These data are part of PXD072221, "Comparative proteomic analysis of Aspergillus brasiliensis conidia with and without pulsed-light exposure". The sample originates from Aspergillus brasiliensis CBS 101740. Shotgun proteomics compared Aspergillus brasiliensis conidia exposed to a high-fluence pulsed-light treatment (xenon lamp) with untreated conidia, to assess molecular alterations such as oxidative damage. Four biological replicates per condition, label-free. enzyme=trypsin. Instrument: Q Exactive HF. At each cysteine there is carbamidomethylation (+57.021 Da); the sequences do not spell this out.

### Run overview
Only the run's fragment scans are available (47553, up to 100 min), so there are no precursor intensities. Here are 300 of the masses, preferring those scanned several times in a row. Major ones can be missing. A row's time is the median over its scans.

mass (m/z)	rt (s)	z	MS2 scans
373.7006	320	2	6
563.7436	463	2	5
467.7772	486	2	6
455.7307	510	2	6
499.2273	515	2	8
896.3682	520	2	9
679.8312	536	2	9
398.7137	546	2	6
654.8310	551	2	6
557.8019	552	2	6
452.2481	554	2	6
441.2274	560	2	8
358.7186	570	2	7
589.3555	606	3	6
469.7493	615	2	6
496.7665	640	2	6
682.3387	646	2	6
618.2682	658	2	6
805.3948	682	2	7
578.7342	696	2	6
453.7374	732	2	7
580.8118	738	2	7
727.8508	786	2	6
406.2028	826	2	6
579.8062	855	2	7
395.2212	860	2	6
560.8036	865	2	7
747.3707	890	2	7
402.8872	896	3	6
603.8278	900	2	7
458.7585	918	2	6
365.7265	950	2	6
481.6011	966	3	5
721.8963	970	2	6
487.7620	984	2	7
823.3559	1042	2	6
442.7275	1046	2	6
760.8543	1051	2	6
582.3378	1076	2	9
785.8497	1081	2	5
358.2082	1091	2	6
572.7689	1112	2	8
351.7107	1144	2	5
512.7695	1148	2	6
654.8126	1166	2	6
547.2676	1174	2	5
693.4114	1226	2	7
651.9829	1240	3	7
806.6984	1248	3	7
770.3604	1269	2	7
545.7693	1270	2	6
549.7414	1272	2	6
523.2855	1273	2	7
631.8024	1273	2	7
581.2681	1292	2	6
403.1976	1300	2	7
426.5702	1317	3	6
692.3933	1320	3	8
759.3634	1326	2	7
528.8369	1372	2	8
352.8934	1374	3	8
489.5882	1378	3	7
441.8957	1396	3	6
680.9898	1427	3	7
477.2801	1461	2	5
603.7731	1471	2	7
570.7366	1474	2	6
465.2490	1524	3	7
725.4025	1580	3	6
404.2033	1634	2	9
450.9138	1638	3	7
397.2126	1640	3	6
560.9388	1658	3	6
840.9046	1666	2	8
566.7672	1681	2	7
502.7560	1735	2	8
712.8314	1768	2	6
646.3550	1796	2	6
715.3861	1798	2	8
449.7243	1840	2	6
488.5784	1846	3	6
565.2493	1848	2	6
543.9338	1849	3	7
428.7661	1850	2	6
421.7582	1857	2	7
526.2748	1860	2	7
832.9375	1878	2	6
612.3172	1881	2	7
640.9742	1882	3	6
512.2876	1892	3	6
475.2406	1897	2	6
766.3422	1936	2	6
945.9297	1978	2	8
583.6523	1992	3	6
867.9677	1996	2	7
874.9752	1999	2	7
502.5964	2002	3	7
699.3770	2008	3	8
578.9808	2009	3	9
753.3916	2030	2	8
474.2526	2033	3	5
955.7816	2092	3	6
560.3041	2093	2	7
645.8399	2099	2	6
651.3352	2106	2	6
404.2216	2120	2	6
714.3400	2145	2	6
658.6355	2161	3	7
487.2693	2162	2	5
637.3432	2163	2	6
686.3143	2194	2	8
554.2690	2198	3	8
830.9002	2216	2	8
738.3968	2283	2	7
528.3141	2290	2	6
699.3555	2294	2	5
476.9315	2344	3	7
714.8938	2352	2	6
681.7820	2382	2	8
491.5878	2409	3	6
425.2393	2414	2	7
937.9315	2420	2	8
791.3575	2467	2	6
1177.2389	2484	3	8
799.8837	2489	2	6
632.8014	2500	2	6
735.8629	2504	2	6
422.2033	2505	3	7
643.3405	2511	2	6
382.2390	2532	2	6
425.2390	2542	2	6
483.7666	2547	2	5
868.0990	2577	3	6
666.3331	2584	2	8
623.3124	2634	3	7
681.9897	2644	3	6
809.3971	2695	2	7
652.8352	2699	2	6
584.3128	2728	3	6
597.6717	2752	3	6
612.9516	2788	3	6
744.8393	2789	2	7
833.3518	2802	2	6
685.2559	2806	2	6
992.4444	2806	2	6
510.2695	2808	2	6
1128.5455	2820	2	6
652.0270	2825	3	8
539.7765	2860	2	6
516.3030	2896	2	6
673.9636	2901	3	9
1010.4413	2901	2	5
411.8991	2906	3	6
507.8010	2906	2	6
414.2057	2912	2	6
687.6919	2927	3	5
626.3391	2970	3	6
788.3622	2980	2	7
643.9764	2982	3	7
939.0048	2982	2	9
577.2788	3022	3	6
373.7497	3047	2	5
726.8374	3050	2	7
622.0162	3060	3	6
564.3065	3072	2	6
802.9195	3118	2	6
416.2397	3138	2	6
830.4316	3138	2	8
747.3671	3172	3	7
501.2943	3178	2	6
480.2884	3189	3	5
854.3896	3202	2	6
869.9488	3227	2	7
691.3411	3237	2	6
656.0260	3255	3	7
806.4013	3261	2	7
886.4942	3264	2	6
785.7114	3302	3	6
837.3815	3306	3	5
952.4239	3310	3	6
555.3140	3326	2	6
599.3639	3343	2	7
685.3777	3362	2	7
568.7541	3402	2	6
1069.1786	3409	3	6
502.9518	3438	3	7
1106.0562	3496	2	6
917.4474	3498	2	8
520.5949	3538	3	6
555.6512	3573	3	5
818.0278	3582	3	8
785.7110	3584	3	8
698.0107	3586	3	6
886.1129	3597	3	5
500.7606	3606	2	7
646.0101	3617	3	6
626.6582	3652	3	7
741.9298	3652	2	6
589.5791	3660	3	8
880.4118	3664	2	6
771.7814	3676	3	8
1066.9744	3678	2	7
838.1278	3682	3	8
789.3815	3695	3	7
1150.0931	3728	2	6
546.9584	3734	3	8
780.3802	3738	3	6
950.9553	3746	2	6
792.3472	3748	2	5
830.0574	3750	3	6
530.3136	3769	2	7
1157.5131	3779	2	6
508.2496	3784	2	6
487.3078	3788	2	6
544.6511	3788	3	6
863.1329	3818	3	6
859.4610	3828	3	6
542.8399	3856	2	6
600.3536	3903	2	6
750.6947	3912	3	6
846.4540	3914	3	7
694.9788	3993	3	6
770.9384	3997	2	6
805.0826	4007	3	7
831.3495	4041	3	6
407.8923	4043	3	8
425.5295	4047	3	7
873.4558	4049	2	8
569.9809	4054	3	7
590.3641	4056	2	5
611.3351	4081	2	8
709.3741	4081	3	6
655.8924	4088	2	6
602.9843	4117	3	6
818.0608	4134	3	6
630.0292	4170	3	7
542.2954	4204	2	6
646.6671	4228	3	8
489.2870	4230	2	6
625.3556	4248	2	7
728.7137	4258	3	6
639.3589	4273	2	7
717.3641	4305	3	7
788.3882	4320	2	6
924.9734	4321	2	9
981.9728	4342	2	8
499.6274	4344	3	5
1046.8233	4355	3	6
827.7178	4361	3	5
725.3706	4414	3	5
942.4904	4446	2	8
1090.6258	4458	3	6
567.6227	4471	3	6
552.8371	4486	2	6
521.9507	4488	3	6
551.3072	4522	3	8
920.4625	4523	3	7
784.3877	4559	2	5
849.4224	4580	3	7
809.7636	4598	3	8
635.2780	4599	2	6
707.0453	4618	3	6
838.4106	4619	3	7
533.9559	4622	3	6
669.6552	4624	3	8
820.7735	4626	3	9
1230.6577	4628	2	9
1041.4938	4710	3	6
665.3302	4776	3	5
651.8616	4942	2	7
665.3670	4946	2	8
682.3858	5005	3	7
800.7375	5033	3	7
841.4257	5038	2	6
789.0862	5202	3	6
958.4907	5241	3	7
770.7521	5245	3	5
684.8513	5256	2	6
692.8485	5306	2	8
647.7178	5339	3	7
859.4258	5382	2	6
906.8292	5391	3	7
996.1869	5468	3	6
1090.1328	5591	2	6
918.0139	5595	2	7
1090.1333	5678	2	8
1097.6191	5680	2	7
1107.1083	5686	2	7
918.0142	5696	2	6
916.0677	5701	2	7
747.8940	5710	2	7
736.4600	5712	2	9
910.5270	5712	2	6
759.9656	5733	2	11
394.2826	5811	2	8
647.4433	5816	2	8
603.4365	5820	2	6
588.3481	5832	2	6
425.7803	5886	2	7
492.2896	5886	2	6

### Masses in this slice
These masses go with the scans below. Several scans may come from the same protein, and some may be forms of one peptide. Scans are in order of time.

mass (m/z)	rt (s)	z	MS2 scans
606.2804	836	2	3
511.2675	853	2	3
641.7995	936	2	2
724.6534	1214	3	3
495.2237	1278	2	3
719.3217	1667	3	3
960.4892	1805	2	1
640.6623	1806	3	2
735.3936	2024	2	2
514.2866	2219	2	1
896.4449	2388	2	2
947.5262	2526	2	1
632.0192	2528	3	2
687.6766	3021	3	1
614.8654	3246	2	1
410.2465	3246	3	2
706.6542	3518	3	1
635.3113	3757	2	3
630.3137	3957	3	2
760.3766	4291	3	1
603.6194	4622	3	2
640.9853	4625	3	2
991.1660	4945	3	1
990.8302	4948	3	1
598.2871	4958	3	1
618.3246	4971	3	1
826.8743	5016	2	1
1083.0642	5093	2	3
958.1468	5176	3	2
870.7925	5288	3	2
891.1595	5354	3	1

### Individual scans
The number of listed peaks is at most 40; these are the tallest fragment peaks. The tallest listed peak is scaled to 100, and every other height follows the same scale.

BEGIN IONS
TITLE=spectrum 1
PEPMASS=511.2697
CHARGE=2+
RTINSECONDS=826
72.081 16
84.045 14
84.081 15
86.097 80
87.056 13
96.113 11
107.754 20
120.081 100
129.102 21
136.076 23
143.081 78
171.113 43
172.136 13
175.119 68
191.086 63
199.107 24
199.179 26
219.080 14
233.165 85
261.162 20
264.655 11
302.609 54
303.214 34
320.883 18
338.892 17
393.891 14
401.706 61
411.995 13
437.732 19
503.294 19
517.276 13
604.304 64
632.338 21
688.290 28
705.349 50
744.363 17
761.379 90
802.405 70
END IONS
Call: FLEEAEKR 99%
From: Probable threonine--tRNA ligase, cytoplasmic (ASPBRDRAFT_171794, A0A1L9USN9)
Fragment ions: 120.081 imm(F) | 761.379 y(6)+ | 233.165 a(2)+ | 86.097 imm(L/I) | 175.119 y(1)+ | 303.214 y(2)+ | 632.338 y(5)+ | 261.162 b(2)+ | 503.294 y(4)+ | 437.732 y(7)++ | 84.081 imm(K-NH3) | 84.045 imm(E-H2O)
Likely co-fragmented peptide: SMPTSGAVDR/2 at m/z 510.74, with 219.080 b(2)+ | 517.276 y(5)+ | 604.304 y(6)+ | 705.349 y(7)+ | 802.405 y(8)+

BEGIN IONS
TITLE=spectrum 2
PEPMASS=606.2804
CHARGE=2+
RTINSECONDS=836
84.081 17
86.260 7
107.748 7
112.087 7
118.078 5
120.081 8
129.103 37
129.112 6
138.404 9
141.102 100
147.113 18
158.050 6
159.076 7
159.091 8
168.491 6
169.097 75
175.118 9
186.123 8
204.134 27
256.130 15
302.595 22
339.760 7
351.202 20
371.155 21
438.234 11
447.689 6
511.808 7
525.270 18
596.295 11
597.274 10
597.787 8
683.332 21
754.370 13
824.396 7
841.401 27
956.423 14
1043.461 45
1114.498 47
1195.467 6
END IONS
Call: PASDSASASSFGK 99%
From: UTP--glucose-1-phosphate uridylyltransferase (ASPBRDRAFT_59659, A0A1L9U4G0)
Fragment ions: 141.102 a(2)+ | 169.097 b(2)+ | 1114.498 y(12)+ | 1043.461 y(11)+ | 129.103 y(1)-H2O+ | 841.401 y(9)+ | 204.134 y(2)+ | 371.155 b(4)+ | 683.332 y(7)+ | 351.202 y(3)+ | 147.113 y(1)+ | 525.270 y(5)+ | 84.081 imm(K-NH3) | 256.130 b(3)+ | 956.423 y(10)+ | 754.370 y(8)+ | 438.234 y(4)+ | 596.295 y(6)+ | 597.274 precursor-H2O++ | 120.081 imm(F) | 186.123 y(2)-H2O+ | 159.076 internal AS

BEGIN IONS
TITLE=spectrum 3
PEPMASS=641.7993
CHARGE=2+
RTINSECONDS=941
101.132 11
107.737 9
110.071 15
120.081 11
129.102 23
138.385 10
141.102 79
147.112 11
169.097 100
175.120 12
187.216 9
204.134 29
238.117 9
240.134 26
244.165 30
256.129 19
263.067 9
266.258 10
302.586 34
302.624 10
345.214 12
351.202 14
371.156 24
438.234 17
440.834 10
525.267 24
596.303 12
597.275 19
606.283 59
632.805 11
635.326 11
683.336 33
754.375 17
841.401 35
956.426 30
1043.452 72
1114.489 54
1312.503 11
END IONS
Relative to scan 2, the neutral mass is about 71.04 Da heavier. Shared peaks include that scan's y(5)+, y(6)+, y(7)+, y(8)+, y(9)+, y(10)+, y(11)+ and y(12)+. Shifted by that mass: that scan's b(2)+ to 240.134 (b(3)+ here).
Call: APASDSASASSFGK 99%
From: UTP--glucose-1-phosphate uridylyltransferase (ASPBRDRAFT_59659, A0A1L9U4G0)
Fragment ions: 169.097 b(2)+ | 141.102 a(2)+ | 1043.452 y(11)+ | 606.283 y(13)++ | 1114.489 y(12)+ | 841.401 y(9)+ | 683.336 y(7)+ | 956.426 y(10)+ | 204.134 y(2)+ | 240.134 b(3)+ | 525.267 y(5)+ | 371.156 internal PASD | 129.102 y(1)-H2O+ | 597.275 y(13)-H2O++ | 256.129 internal PAS | 754.375 y(8)+ | 438.234 y(4)+ | 351.202 y(3)+ | 596.303 y(6)+ | 147.112 y(1)+ | 120.081 imm(F) | 238.117 internal PAS-H2O

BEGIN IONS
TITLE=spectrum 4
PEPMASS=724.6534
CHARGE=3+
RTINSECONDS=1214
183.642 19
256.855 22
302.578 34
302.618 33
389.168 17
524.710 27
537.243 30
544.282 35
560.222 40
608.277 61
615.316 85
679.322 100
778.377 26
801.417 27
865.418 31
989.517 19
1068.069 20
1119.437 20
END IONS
Call: SQSHM(ox)AFENASTSVAASQM(ox)R 90%
From: UTP--glucose-1-phosphate uridylyltransferase (ASPBRDRAFT_59659, A0A1L9U4G0)
Fragment ions: 679.322 y(6)+ | 615.316 y(6)-CH4SO+ | 608.277 y(5)+ | 560.222 b(10)++ | 544.282 y(5)-CH4SO+ | 865.418 y(8)+ | 537.243 y(4)+ | 801.417 y(8)-CH4SO+ | 524.710 b(9)++ | 778.377 y(7)+ | 1119.437 b(10)+

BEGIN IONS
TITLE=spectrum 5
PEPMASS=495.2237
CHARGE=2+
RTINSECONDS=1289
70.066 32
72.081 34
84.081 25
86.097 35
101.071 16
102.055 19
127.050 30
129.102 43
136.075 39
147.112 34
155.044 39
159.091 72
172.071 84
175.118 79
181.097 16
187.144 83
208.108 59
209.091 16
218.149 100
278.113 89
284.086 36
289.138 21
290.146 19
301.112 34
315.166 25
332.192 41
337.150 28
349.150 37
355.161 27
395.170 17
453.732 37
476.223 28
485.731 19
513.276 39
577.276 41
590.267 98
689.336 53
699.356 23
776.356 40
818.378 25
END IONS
Call: GNEVNWDR 99%
From: UTP--glucose-1-phosphate uridylyltransferase (ASPBRDRAFT_59659, A0A1L9U4G0)
Fragment ions: 590.267 y(4)+ | 172.071 b(2)+ | 175.118 y(1)+ | 159.091 imm(W) | 689.336 y(5)+ | 155.044 b(2)-NH3+ | 284.086 b(3)-NH3+ | 72.081 imm(V) | 301.112 b(3)+ | 476.223 y(3)+ | 818.378 y(6)+ | 290.146 y(2)+ | 102.055 imm(E)

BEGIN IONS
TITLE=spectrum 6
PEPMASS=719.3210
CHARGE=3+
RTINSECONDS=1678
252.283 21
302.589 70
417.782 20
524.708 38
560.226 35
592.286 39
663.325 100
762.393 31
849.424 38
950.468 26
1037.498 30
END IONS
Against scan 4, the neutral mass is about 16.00 Da lighter. The peaks in common include scan 4's b(9)++ and b(10)++. Shifted by that mass: scan 4's y(5)+ to 592.286, y(6)+ to 663.325, y(7)+ to 762.393, y(8)+ to 849.424.
Call: SQSHM(ox)AFENASTSVAASQMR 90%
From: UTP--glucose-1-phosphate uridylyltransferase (ASPBRDRAFT_59659, A0A1L9U4G0)
Fragment ions: 663.325 y(6)+ | 592.286 y(5)+ | 524.708 b(9)++ | 849.424 y(8)+ | 560.226 b(10)++ | 762.393 y(7)+ | 1037.498 y(10)+ | 950.468 y(9)+

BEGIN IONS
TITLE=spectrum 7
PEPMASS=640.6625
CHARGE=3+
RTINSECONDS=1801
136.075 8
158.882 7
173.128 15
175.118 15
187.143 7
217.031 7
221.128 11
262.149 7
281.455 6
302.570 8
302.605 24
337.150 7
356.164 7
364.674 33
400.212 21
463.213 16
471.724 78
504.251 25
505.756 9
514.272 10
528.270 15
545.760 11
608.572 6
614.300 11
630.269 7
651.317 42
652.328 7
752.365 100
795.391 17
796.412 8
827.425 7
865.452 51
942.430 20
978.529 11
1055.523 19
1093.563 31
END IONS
Call: KYQGHNVDIITFNQSR 99%
From: UTP--glucose-1-phosphate uridylyltransferase (ASPBRDRAFT_59659, A0A1L9U4G0)
Fragment ions: 752.365 y(6)+ | 471.724 b(8)++ | 865.452 y(7)+ | 651.317 y(5)+ | 364.674 b(6)++ | 1093.563 y(9)+ | 504.251 y(4)+ | 942.430 b(8)+ | 1055.523 b(9)+ | 463.213 b(8)-NH3++ | 528.270 b(9)++ | 175.118 y(1)+ | 614.300 b(5)+ | 978.529 y(8)+ | 136.075 imm(Y) | 827.425 b(7)+ | 262.149 y(2)+ | 356.164 b(6)-NH3++

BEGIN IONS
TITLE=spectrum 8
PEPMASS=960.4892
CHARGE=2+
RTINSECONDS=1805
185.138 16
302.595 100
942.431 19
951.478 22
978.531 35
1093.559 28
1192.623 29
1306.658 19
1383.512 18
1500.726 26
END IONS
Same neutral mass as scan 7, at another charge and at about the same time. The peaks in common include scan 7's b(8)+, y(8)+ and y(9)+.
Call: KYQGHNVDIITFNQSR 90%
From: UTP--glucose-1-phosphate uridylyltransferase (ASPBRDRAFT_59659, A0A1L9U4G0)
Fragment ions: 978.531 y(8)+ | 1192.623 y(10)+ | 1093.559 y(9)+ | 1500.726 y(13)+ | 951.478 precursor-H2O++ | 1306.658 y(11)+ | 942.431 b(8)+

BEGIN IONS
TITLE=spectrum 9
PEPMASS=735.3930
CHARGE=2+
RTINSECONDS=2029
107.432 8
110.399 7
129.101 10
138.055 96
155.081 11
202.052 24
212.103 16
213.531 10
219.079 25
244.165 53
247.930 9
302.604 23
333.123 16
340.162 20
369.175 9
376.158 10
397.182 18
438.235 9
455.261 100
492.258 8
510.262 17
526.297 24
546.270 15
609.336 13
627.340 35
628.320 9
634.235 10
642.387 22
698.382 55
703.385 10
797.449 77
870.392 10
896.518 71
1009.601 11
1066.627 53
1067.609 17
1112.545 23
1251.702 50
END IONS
Call: AM(ox)GGAGLVVATAPNPK 99%
From: Enoyl reductase (ER) domain-containing protein (ASPBRDRAFT_131303, A0A1L9UD52)
Fragment ions: 455.261 y(4)+ | 797.449 y(8)+ | 896.518 y(9)+ | 698.382 y(7)+ | 244.165 y(2)+ | 1066.627 y(11)+ | 1251.702 y(14)+ | 627.340 y(6)+ | 219.079 b(2)+ | 526.297 y(5)+ | 340.162 b(5)-CH4SO+ | 397.182 b(6)-CH4SO+ | 510.262 b(7)-CH4SO+ | 212.103 b(3)-CH4SO+ | 333.123 b(4)+ | 609.336 y(6)-H2O+ | 1009.601 y(10)+ | 155.081 b(2)-CH4SO+ | 129.101 y(1)-H2O+ | 438.235 y(4)-NH3+

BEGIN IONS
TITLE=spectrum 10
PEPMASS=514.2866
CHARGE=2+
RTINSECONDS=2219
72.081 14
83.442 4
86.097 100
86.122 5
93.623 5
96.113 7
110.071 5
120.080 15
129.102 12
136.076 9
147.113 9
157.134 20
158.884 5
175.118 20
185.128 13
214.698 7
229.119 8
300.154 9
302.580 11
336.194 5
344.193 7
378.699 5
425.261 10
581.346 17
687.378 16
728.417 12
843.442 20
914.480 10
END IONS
Call: IADFGVLHR 99%
From: Probable threonine--tRNA ligase, cytoplasmic (ASPBRDRAFT_171794, A0A1L9USN9)
Fragment ions: 86.097 imm(L/I) | 157.134 a(2)+ | 843.442 y(7)+ | 175.118 y(1)+ | 581.346 y(5)+ | 120.080 imm(F) | 72.081 imm(V) | 185.128 b(2)+ | 728.417 y(6)+ | 914.480 y(8)+ | 425.261 y(3)+ | 300.154 b(3)+ | 110.071 imm(H)

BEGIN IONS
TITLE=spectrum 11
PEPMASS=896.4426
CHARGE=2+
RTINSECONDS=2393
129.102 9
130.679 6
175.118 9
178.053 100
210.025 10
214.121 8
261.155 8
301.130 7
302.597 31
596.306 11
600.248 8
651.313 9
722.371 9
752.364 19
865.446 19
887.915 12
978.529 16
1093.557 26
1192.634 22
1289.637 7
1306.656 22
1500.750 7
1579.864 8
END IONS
Compared with scan 8, the neutral mass is about 128.09 Da lighter. Recurring here: scan 8's y(8)+, y(9)+, y(10)+, y(11)+ and y(13)+.
Call: YQGHNVDIITFNQSR 99%
From: UTP--glucose-1-phosphate uridylyltransferase (ASPBRDRAFT_59659, A0A1L9U4G0)
Fragment ions: 1093.557 y(9)+ | 1306.656 y(11)+ | 1192.634 y(10)+ | 865.446 y(7)+ | 752.364 y(6)+ | 978.529 y(8)+ | 887.915 precursor-NH3++ | 175.118 y(1)+ | 722.371 y(12)++ | 651.313 y(5)+ | 600.248 b(5)+ | 1500.750 y(13)+ | 1289.637 y(11)-NH3+

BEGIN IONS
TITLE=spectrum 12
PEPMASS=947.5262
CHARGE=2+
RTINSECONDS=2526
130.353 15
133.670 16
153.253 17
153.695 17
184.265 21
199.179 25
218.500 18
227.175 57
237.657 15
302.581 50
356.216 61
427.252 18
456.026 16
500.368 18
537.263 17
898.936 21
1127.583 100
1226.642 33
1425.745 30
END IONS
Call: LLEIAQVPKEHVNEFK 90%
From: UTP--glucose-1-phosphate uridylyltransferase (ASPBRDRAFT_59659, A0A1L9U4G0)
Fragment ions: 1127.583 y(9)+ | 356.216 b(3)+ | 227.175 b(2)+ | 1226.642 y(10)+ | 1425.745 y(12)+ | 199.179 a(2)+ | 427.252 internal LEIA | 537.263 y(4)+

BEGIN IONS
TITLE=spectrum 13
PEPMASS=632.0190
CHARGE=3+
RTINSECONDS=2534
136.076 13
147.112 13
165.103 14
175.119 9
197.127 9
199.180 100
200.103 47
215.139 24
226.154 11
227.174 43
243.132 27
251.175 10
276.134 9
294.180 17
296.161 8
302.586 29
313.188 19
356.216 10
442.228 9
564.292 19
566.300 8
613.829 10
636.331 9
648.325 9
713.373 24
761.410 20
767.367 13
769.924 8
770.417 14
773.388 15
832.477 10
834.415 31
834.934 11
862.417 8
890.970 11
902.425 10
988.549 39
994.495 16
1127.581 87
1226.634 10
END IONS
The same neutral mass as scan 12, in a different charge state and at about the same time. The peaks in common include that scan's b(2)+, b(3)+, y(9)+ and y(10)+.
Call: LLEIAQVPKEHVNEFK 99%
From: UTP--glucose-1-phosphate uridylyltransferase (ASPBRDRAFT_59659, A0A1L9U4G0)
Fragment ions: 199.180 a(2)+ | 1127.581 y(9)+ | 200.103 internal AQ | 227.174 b(2)+ | 243.132 internal LE | 215.139 internal LE-CO | 713.373 y(12)++ | 761.410 y(13)-NH3++ | 564.292 y(9)++ | 313.188 internal IAQ | 294.180 y(2)+ | 773.388 y(6)+ | 147.112 y(1)+ | 890.970 y(15)++ | 226.154 internal PK | 356.216 b(3)+ | 613.829 y(10)++ | 1226.634 y(10)+ | 902.425 y(7)+ | 197.127 internal VP | 636.331 y(5)+ | 442.228 internal EIAQ | 769.924 y(13)++

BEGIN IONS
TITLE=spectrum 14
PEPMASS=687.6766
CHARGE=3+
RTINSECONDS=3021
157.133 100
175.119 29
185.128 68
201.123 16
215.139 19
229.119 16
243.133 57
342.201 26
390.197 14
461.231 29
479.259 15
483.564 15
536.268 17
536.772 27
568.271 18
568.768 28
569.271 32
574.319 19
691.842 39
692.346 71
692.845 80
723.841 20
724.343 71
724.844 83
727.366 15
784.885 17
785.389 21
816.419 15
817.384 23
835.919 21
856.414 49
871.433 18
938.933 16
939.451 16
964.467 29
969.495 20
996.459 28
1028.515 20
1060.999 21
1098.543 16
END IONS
Call: RVVEENELEM(ox)EIIANEK 99%
From: UTP--glucose-1-phosphate uridylyltransferase (ASPBRDRAFT_59659, A0A1L9U4G0)
Fragment ions: 724.844 y(12)++ | 692.845 y(12)-CH4SO++ | 856.414 b(7)+ | 461.231 y(4)+ | 969.495 b(8)+ | 574.319 y(5)+ | 1098.543 b(9)+ | 727.366 b(6)+ | 390.197 y(3)+

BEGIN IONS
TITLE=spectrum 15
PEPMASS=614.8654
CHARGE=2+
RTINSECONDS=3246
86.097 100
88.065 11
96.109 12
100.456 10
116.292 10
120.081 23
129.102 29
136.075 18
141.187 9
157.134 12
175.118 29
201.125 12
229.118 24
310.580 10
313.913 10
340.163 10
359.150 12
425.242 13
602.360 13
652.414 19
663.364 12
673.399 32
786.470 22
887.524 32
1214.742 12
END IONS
Call: IDITIADALKR 99%
From: Probable threonine--tRNA ligase, cytoplasmic (ASPBRDRAFT_171794, A0A1L9USN9)
Fragment ions: 86.097 imm(L/I) | 673.399 y(6)+ | 887.524 y(8)+ | 175.118 y(1)+ | 229.118 b(2)+ | 786.470 y(7)+ | 425.242 b(4)-H2O+ | 602.360 y(5)+ | 201.125 a(2)+

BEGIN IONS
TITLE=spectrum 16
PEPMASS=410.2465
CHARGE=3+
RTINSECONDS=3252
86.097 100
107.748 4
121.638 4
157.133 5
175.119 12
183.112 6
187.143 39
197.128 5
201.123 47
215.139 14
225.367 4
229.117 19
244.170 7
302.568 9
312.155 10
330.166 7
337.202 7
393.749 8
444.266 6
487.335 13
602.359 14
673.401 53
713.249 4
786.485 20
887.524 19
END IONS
Same neutral mass as scan 15, in a different charge state and at about the same time. Shared peaks include that scan's b(2)+, y(1)+, y(5)+, y(6)+, y(7)+ and y(8)+.
Call: IDITIADALKR 99%
From: Probable threonine--tRNA ligase, cytoplasmic (ASPBRDRAFT_171794, A0A1L9USN9)
Fragment ions: 86.097 imm(L/I) | 673.401 y(6)+ | 201.123 a(2)+ | 187.143 internal IT-CO | 786.485 y(7)+ | 229.117 b(2)+ | 887.524 y(8)+ | 602.359 y(5)+ | 215.139 internal IT | 487.335 y(4)+ | 175.119 y(1)+ | 312.155 internal DIT-H2O | 393.749 y(7)++ | 330.166 internal DIT | 337.202 y(6)++ | 244.170 y(4)++ | 444.266 y(8)++ | 197.128 internal IT-H2O

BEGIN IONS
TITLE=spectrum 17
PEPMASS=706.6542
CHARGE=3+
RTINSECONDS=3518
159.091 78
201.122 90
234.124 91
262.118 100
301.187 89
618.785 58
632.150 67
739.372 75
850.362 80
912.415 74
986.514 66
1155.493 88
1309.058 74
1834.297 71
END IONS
Call: FKGDDWTIDEGDGAFYGPK 60% or none of these 40%
From: Probable threonine--tRNA ligase, cytoplasmic (ASPBRDRAFT_171794, A0A1L9USN9), if the peptide is right
Fragment ions: 301.187 y(3)+ | 1155.493 y(11)+ | 850.362 b(7)+ | 159.091 imm(W) | 739.372 y(7)+

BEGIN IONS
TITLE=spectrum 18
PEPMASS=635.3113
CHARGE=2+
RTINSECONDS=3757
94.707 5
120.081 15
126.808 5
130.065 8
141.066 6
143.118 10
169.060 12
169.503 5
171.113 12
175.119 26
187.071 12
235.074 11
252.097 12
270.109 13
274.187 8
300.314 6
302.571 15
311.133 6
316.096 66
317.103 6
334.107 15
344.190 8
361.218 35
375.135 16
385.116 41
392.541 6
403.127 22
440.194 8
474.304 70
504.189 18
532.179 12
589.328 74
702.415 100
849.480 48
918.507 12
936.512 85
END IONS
Call: EGM(ox)SFLDLSVR 99%
From: UTP--glucose-1-phosphate uridylyltransferase (ASPBRDRAFT_59659, A0A1L9U4G0)
Fragment ions: 702.415 y(6)+ | 936.512 y(8)+ | 589.328 y(5)+ | 474.304 y(4)+ | 316.096 b(3)-H2O+ | 849.480 y(7)+ | 361.218 y(3)+ | 175.119 y(1)+ | 403.127 b(4)-H2O+ | 334.107 b(3)+ | 120.081 imm(F) | 270.109 b(3)-CH4SO+ | 187.071 b(2)+ | 169.060 b(2)-H2O+ | 918.507 y(8)-H2O+ | 235.074 internal M(ox)S | 274.187 y(2)+ | 344.190 y(3)-NH3+

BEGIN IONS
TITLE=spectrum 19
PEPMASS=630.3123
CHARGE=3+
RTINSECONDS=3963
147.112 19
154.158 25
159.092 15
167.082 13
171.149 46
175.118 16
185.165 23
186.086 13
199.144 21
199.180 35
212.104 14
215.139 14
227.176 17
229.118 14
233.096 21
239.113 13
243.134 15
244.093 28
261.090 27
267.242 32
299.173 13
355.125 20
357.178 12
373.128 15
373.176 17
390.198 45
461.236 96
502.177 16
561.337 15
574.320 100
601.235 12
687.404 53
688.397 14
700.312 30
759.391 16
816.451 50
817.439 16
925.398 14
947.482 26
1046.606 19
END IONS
Against scan 14, this peptide measures about 172.09 Da lighter. Recurring here: that scan's y(3)+, y(4)+ and y(5)+.
Call: VVEENELEMEIIANEK 99%
From: UTP--glucose-1-phosphate uridylyltransferase (ASPBRDRAFT_59659, A0A1L9U4G0)
Fragment ions: 574.320 y(5)+ | 461.236 y(4)+ | 687.404 y(6)+ | 816.451 y(7)+ | 171.149 a(2)+ | 390.198 y(3)+ | 199.180 internal II-CO | 700.312 b(6)+ | 244.093 internal EN | 261.090 internal EM | 947.482 y(8)+ | 199.144 b(2)+ | 233.096 internal EM-CO | 147.112 y(1)+ | 373.176 y(3)-NH3+ | 227.176 internal II | 502.177 internal EENE | 243.134 internal EL | 229.118 internal VE | 215.139 internal EL-CO | 186.086 internal AN | 299.173 internal IAN | 357.178 internal NEL

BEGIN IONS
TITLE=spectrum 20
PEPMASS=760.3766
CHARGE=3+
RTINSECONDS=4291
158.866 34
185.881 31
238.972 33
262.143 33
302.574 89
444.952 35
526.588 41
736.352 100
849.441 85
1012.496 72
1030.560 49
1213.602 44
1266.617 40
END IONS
Call: ILQHMVDTQAEYIMELTDK with an M+1 precursor 60% or none of these 40%
From: UTP--glucose-1-phosphate uridylyltransferase (ASPBRDRAFT_59659, A0A1L9U4G0), if the peptide is right
Fragment ions: 736.352 y(6)+ | 849.441 y(7)+ | 1012.496 y(8)+ | 1266.617 b(11)+ | 262.143 y(2)+

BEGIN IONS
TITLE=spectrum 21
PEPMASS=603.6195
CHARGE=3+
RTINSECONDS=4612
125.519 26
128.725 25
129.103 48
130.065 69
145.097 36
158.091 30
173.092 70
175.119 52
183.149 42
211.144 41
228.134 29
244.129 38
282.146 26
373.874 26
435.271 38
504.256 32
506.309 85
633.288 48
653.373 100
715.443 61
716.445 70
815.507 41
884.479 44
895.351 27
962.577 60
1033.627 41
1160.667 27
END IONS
Call: RFEAEM(ox)DNFFALFR 99%
From: UTP--glucose-1-phosphate uridylyltransferase (ASPBRDRAFT_59659, A0A1L9U4G0)
Fragment ions: 653.373 y(5)+ | 506.309 y(4)+ | 175.119 y(1)+ | 633.288 b(5)+ | 435.271 y(3)+ | 504.256 b(4)+ | 158.091 y(1)-NH3+ | 895.351 b(7)+

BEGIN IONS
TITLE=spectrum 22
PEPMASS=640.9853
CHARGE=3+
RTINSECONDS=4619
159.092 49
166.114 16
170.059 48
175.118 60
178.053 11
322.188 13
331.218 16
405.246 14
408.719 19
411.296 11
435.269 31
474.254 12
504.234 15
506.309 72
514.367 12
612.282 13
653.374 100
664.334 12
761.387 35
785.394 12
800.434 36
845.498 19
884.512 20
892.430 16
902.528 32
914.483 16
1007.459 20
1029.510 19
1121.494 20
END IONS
Compared with scan 21, this peptide measures about 112.10 Da heavier. Recurring here: that scan's y(1)+, y(3)+, y(4)+ and y(5)+. Shifted by that mass: that scan's b(7)+ to 1007.459 (b(8)+ here).
Call: KRFEAEMDNFFALFR 99%
From: UTP--glucose-1-phosphate uridylyltransferase (ASPBRDRAFT_59659, A0A1L9U4G0)
Fragment ions: 653.374 y(5)+ | 506.309 y(4)+ | 175.118 y(1)+ | 800.434 y(6)+ | 761.387 b(6)+ | 435.269 y(3)+ | 1121.494 b(9)+ | 1007.459 b(8)+ | 1029.510 y(8)+ | 892.430 b(7)+ | 914.483 y(7)+ | 504.234 b(8)++ | 322.188 y(2)+

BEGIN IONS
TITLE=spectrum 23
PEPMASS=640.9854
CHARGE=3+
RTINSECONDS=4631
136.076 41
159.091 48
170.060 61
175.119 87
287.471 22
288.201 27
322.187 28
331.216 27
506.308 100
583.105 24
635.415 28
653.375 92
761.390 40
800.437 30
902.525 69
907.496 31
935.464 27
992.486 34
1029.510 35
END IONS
Same precursor as scan 22 and at about the same time. The peaks in common include that scan's b(6)+, y(1)+, y(2)+, y(4)+, y(5)+, y(6)+ and y(8)+.
Call: KRFEAEMDNFFALFR 99%
From: UTP--glucose-1-phosphate uridylyltransferase (ASPBRDRAFT_59659, A0A1L9U4G0)
Fragment ions: 506.308 y(4)+ | 653.375 y(5)+ | 175.119 y(1)+ | 761.390 b(6)+ | 1029.510 y(8)+ | 800.437 y(6)+ | 322.187 y(2)+

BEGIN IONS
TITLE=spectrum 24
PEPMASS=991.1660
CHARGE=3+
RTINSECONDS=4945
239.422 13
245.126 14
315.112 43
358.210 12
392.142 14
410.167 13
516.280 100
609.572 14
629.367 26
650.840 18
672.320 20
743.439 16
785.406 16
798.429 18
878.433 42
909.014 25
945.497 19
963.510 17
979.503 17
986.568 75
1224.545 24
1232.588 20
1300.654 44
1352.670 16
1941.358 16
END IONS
Call: LGKEQELFFFDEVSPGCPFLLPNGTK with an M+2 precursor 60% or none of these 40%
From: Probable threonine--tRNA ligase, cytoplasmic (ASPBRDRAFT_171794, A0A1L9USN9), if the peptide is right
Fragment ions: 516.280 y(5)+ | 986.568 y(9)+ | 1300.654 y(12)+ | 315.112 internal PGC | 629.367 y(6)+ | 672.320 internal PGCPFL | 945.497 b(8)+ | 798.429 b(7)+ | 650.840 y(12)++ | 1352.670 b(24)-H2O++ | 358.210 internal PFL

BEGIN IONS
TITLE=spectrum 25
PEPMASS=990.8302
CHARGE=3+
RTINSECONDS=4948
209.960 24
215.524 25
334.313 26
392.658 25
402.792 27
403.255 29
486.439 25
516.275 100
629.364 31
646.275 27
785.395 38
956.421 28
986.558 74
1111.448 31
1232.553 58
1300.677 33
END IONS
Call: LGKEQELFFFDEVSPGCPFLLPNGTK with an M+1 precursor 60% or none of these 40%
From: Probable threonine--tRNA ligase, cytoplasmic (ASPBRDRAFT_171794, A0A1L9USN9), if the peptide is right
Fragment ions: 516.275 y(5)+ | 986.558 y(9)+ | 1300.677 y(12)+ | 629.364 y(6)+

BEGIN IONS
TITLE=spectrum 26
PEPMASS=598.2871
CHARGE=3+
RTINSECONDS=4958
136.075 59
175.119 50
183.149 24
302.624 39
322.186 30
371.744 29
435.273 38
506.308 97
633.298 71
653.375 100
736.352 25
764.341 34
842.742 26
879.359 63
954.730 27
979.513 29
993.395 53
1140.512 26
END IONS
Relative to scan 21, this peptide measures about 16.00 Da lighter. Recurring here: scan 21's b(5)+, y(1)+, y(3)+, y(4)+ and y(5)+. Shifted by that mass: scan 21's b(7)+ to 879.359.
Call: RFEAEMDNFFALFR 99%
From: UTP--glucose-1-phosphate uridylyltransferase (ASPBRDRAFT_59659, A0A1L9U4G0)
Fragment ions: 653.375 y(5)+ | 506.308 y(4)+ | 633.298 b(5)+ | 879.359 b(7)+ | 993.395 b(8)+ | 175.119 y(1)+ | 435.273 y(3)+ | 764.341 b(6)+ | 322.186 y(2)+

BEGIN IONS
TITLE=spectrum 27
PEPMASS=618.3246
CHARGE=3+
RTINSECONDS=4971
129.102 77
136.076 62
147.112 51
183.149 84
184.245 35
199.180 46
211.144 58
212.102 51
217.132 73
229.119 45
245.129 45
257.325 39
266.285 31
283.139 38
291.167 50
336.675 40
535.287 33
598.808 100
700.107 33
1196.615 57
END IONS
Call: FPLLDAPNALEHMLSGK 90%
From: Enoyl reductase (ER) domain-containing protein (ASPBRDRAFT_131303, A0A1L9UD52)
Fragment ions: 598.808 y(11)++ | 183.149 internal PL-CO | 129.102 y(1)-H2O+ | 217.132 a(2)+ | 211.144 internal PL | 1196.615 y(11)+ | 147.112 y(1)+ | 212.102 internal PN | 291.167 y(3)+ | 229.119 internal LD | 245.129 b(2)+ | 336.675 y(6)++ | 283.139 internal APN | 535.287 y(5)+

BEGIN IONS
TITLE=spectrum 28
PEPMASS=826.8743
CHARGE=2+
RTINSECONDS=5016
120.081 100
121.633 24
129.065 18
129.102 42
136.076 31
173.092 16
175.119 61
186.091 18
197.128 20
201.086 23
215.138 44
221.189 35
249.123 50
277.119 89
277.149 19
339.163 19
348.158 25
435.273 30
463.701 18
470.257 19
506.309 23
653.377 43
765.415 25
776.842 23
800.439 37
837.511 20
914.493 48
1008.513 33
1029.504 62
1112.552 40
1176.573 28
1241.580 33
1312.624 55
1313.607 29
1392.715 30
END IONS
Relative to scan 21, the neutral mass is about 156.10 Da lighter. Recurring here: that scan's y(1)+, y(3)+, y(4)+ and y(5)+. Shifted by that mass: scan 21's b(4)+ to 348.158 (b(3)+ here).
Call: FEAEM(ox)DNFFALFR 99%
From: UTP--glucose-1-phosphate uridylyltransferase (ASPBRDRAFT_59659, A0A1L9U4G0)
Fragment ions: 120.081 imm(F) | 277.119 b(2)+ | 1029.504 y(8)+ | 175.119 y(1)+ | 249.123 a(2)+ | 914.493 y(7)+ | 653.377 y(5)+ | 1112.552 y(9)-CH4SO+ | 800.439 y(6)+ | 435.273 y(3)+ | 1176.573 y(9)+ | 348.158 b(3)+ | 201.086 internal EA | 506.309 y(4)+ | 173.092 internal EA-CO

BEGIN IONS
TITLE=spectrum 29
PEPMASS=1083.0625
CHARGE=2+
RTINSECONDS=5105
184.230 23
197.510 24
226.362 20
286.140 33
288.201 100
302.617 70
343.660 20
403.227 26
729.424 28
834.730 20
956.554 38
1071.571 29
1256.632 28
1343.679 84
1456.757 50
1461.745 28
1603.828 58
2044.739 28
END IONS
Call: GVEYIFLSNADNLGAVVDLR 90%
From: UTP--glucose-1-phosphate uridylyltransferase (ASPBRDRAFT_59659, A0A1L9U4G0)
Fragment ions: 288.201 y(2)+ | 1343.679 y(13)+ | 1603.828 y(15)+ | 1456.757 y(14)+ | 956.554 y(9)+ | 286.140 b(3)+ | 1071.571 y(10)+ | 729.424 y(7)+ | 1256.632 y(12)+ | 403.227 y(3)+

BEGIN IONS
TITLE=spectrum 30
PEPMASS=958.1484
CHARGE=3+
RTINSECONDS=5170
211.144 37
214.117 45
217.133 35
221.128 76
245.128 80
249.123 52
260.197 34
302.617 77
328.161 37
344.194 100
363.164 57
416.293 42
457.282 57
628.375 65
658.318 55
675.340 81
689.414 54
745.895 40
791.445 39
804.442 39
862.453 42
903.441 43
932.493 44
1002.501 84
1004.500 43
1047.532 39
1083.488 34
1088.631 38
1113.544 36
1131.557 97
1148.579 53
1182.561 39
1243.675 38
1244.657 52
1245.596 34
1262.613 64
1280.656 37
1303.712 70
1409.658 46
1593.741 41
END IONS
Call: TFNVNVPFVLMNSFNTDQDTQSIIK 90%
From: UTP--glucose-1-phosphate uridylyltransferase (ASPBRDRAFT_59659, A0A1L9U4G0)
Fragment ions: 344.194 internal VPF | 1131.557 y(10)-NH3+ | 675.340 b(6)+ | 245.128 internal PF | 221.128 a(2)+ | 1262.613 y(11)+ | 363.164 b(3)+ | 658.318 b(6)-NH3+ | 689.414 y(6)+ | 1148.579 y(10)+ | 1244.657 b(11)-H2O+ | 249.123 b(2)+ | 1409.658 y(12)+ | 214.117 internal NV | 932.493 y(8)+ | 1593.741 y(14)-NH3+ | 1047.532 y(9)+ | 804.442 y(7)+ | 328.161 internal NVN | 217.133 internal PF-CO | 260.197 y(2)+ | 1245.596 y(11)-NH3+

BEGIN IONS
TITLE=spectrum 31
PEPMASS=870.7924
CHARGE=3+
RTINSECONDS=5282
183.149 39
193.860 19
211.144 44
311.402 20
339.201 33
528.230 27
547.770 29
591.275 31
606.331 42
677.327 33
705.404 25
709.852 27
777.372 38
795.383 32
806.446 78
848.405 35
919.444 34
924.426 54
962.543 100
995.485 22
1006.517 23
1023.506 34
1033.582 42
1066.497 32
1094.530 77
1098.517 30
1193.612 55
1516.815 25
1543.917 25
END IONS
Call: VPSDLDPAEVAPLLCAGVTVFNGIR 90%
From: Enoyl reductase (ER) domain-containing protein (ASPBRDRAFT_131303, A0A1L9UD52)
Fragment ions: 962.543 y(9)+ | 806.446 y(7)+ | 1094.530 b(11)+ | 1193.612 y(11)+ | 924.426 b(9)+ | 211.144 internal PL | 606.331 y(5)+ | 1033.582 y(10)+ | 183.149 internal PL-CO | 777.372 b(8)-H2O+ | 1023.506 b(10)+ | 795.383 b(8)+ | 528.230 internal PSDLD | 705.404 y(6)+ | 1516.815 y(14)+

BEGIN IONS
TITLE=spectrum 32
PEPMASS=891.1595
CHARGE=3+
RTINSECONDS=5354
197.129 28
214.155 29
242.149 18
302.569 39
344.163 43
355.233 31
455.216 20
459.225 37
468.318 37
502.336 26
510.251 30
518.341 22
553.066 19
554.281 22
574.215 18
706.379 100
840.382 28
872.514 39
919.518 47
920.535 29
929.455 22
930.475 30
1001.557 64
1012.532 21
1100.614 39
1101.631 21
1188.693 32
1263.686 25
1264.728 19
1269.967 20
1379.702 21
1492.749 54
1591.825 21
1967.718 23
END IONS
Call: QILIVPVM(ox)PAVNDYVEELQTILR with an M+2 precursor 85% or none of these 15%
From: Probable threonine--tRNA ligase, cytoplasmic (ASPBRDRAFT_171794, A0A1L9USN9)
Fragment ions: 1001.557 y(8)+ | 1492.749 y(12)+ | 344.163 internal PVM(ox) | 1100.614 y(9)+ | 872.514 y(7)+ | 468.318 b(4)+ | 355.233 b(3)+ | 214.155 a(2)+ | 502.336 y(4)+ | 1263.686 y(10)+ | 1591.825 y(13)+ | 242.149 b(2)+

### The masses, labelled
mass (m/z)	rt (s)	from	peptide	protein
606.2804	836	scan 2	PASDSASASSFGK	UTP--glucose-1-phosphate uridylyltransferase (A0A1L9U4G0)
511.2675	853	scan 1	FLEEAEKR	Probable threonine--tRNA ligase, cytoplasmic (A0A1L9USN9)
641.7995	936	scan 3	APASDSASASSFGK	UTP--glucose-1-phosphate uridylyltransferase (A0A1L9U4G0)
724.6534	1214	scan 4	SQSHM(ox)AFENASTSVAASQM(ox)R	UTP--glucose-1-phosphate uridylyltransferase (A0A1L9U4G0)
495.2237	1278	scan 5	GNEVNWDR	UTP--glucose-1-phosphate uridylyltransferase (A0A1L9U4G0)
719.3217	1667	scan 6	SQSHM(ox)AFENASTSVAASQMR	UTP--glucose-1-phosphate uridylyltransferase (A0A1L9U4G0)
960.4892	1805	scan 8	KYQGHNVDIITFNQSR	UTP--glucose-1-phosphate uridylyltransferase (A0A1L9U4G0)
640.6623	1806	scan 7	KYQGHNVDIITFNQSR	UTP--glucose-1-phosphate uridylyltransferase (A0A1L9U4G0)
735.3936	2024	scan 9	AM(ox)GGAGLVVATAPNPK	Enoyl reductase (ER) domain-containing protein (A0A1L9UD52)
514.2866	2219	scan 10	IADFGVLHR	Probable threonine--tRNA ligase, cytoplasmic (A0A1L9USN9)
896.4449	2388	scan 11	YQGHNVDIITFNQSR	UTP--glucose-1-phosphate uridylyltransferase (A0A1L9U4G0)
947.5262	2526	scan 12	LLEIAQVPKEHVNEFK	UTP--glucose-1-phosphate uridylyltransferase (A0A1L9U4G0)
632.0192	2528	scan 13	LLEIAQVPKEHVNEFK	UTP--glucose-1-phosphate uridylyltransferase (A0A1L9U4G0)
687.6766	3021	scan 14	RVVEENELEM(ox)EIIANEK	UTP--glucose-1-phosphate uridylyltransferase (A0A1L9U4G0)
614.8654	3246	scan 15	IDITIADALKR	Probable threonine--tRNA ligase, cytoplasmic (A0A1L9USN9)
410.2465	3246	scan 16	IDITIADALKR	Probable threonine--tRNA ligase, cytoplasmic (A0A1L9USN9)
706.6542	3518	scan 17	FKGDDWTIDEGDGAFYGPK (uncertain)	Probable threonine--tRNA ligase, cytoplasmic (A0A1L9USN9), if the peptide is right
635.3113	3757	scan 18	EGM(ox)SFLDLSVR	UTP--glucose-1-phosphate uridylyltransferase (A0A1L9U4G0)
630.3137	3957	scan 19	VVEENELEMEIIANEK	UTP--glucose-1-phosphate uridylyltransferase (A0A1L9U4G0)
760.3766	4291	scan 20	ILQHMVDTQAEYIMELTDK with an M+1 precursor (uncertain)	UTP--glucose-1-phosphate uridylyltransferase (A0A1L9U4G0), if the peptide is right
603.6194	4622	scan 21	RFEAEM(ox)DNFFALFR	UTP--glucose-1-phosphate uridylyltransferase (A0A1L9U4G0)
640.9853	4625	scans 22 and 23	KRFEAEMDNFFALFR	UTP--glucose-1-phosphate uridylyltransferase (A0A1L9U4G0)
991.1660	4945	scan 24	LGKEQELFFFDEVSPGCPFLLPNGTK with an M+2 precursor (uncertain)	Probable threonine--tRNA ligase, cytoplasmic (A0A1L9USN9), if the peptide is right
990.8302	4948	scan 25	LGKEQELFFFDEVSPGCPFLLPNGTK with an M+1 precursor (uncertain)	Probable threonine--tRNA ligase, cytoplasmic (A0A1L9USN9), if the peptide is right
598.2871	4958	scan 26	RFEAEMDNFFALFR	UTP--glucose-1-phosphate uridylyltransferase (A0A1L9U4G0)
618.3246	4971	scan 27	FPLLDAPNALEHMLSGK	Enoyl reductase (ER) domain-containing protein (A0A1L9UD52)
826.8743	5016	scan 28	FEAEM(ox)DNFFALFR	UTP--glucose-1-phosphate uridylyltransferase (A0A1L9U4G0)
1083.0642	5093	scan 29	GVEYIFLSNADNLGAVVDLR	UTP--glucose-1-phosphate uridylyltransferase (A0A1L9U4G0)
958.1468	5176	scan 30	TFNVNVPFVLMNSFNTDQDTQSIIK	UTP--glucose-1-phosphate uridylyltransferase (A0A1L9U4G0)
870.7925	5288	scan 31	VPSDLDPAEVAPLLCAGVTVFNGIR	Enoyl reductase (ER) domain-containing protein (A0A1L9UD52)
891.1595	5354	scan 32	QILIVPVM(ox)PAVNDYVEELQTILR with an M+2 precursor	Probable threonine--tRNA ligase, cytoplasmic (A0A1L9USN9)

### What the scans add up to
- Scans 1, 10, 15, 16 and 32: 4 peptides of Probable threonine--tRNA ligase, cytoplasmic (ASPBRDRAFT_171794, A0A1L9USN9). These scans cover residues 291-298, 411-419, 522-532 and 615-637 of its 719 residues. Scans 17, 24 and 25 may belong here too.
- Scans 2, 3, 4, 5, 6, 7, 8, 11, 12, 13, 14, 18, 19, 21, 22, 23, 26, 28, 29 and 30: 15 peptides of UTP--glucose-1-phosphate uridylyltransferase (ASPBRDRAFT_59659, A0A1L9U4G0). These scans cover residues 12-25, 30-49, 66-80, 89-96, 149-159, 167-207, 255-274, 312-327 and 349-365 of its 521 residues. Scan 20 may belong here too.
- Scans 9, 27 and 31: 3 peptides of Enoyl reductase (ER) domain-containing protein (ASPBRDRAFT_131303, A0A1L9UD52). These scans cover residues 138-162, 230-245 and 313-329 of its 339 residues.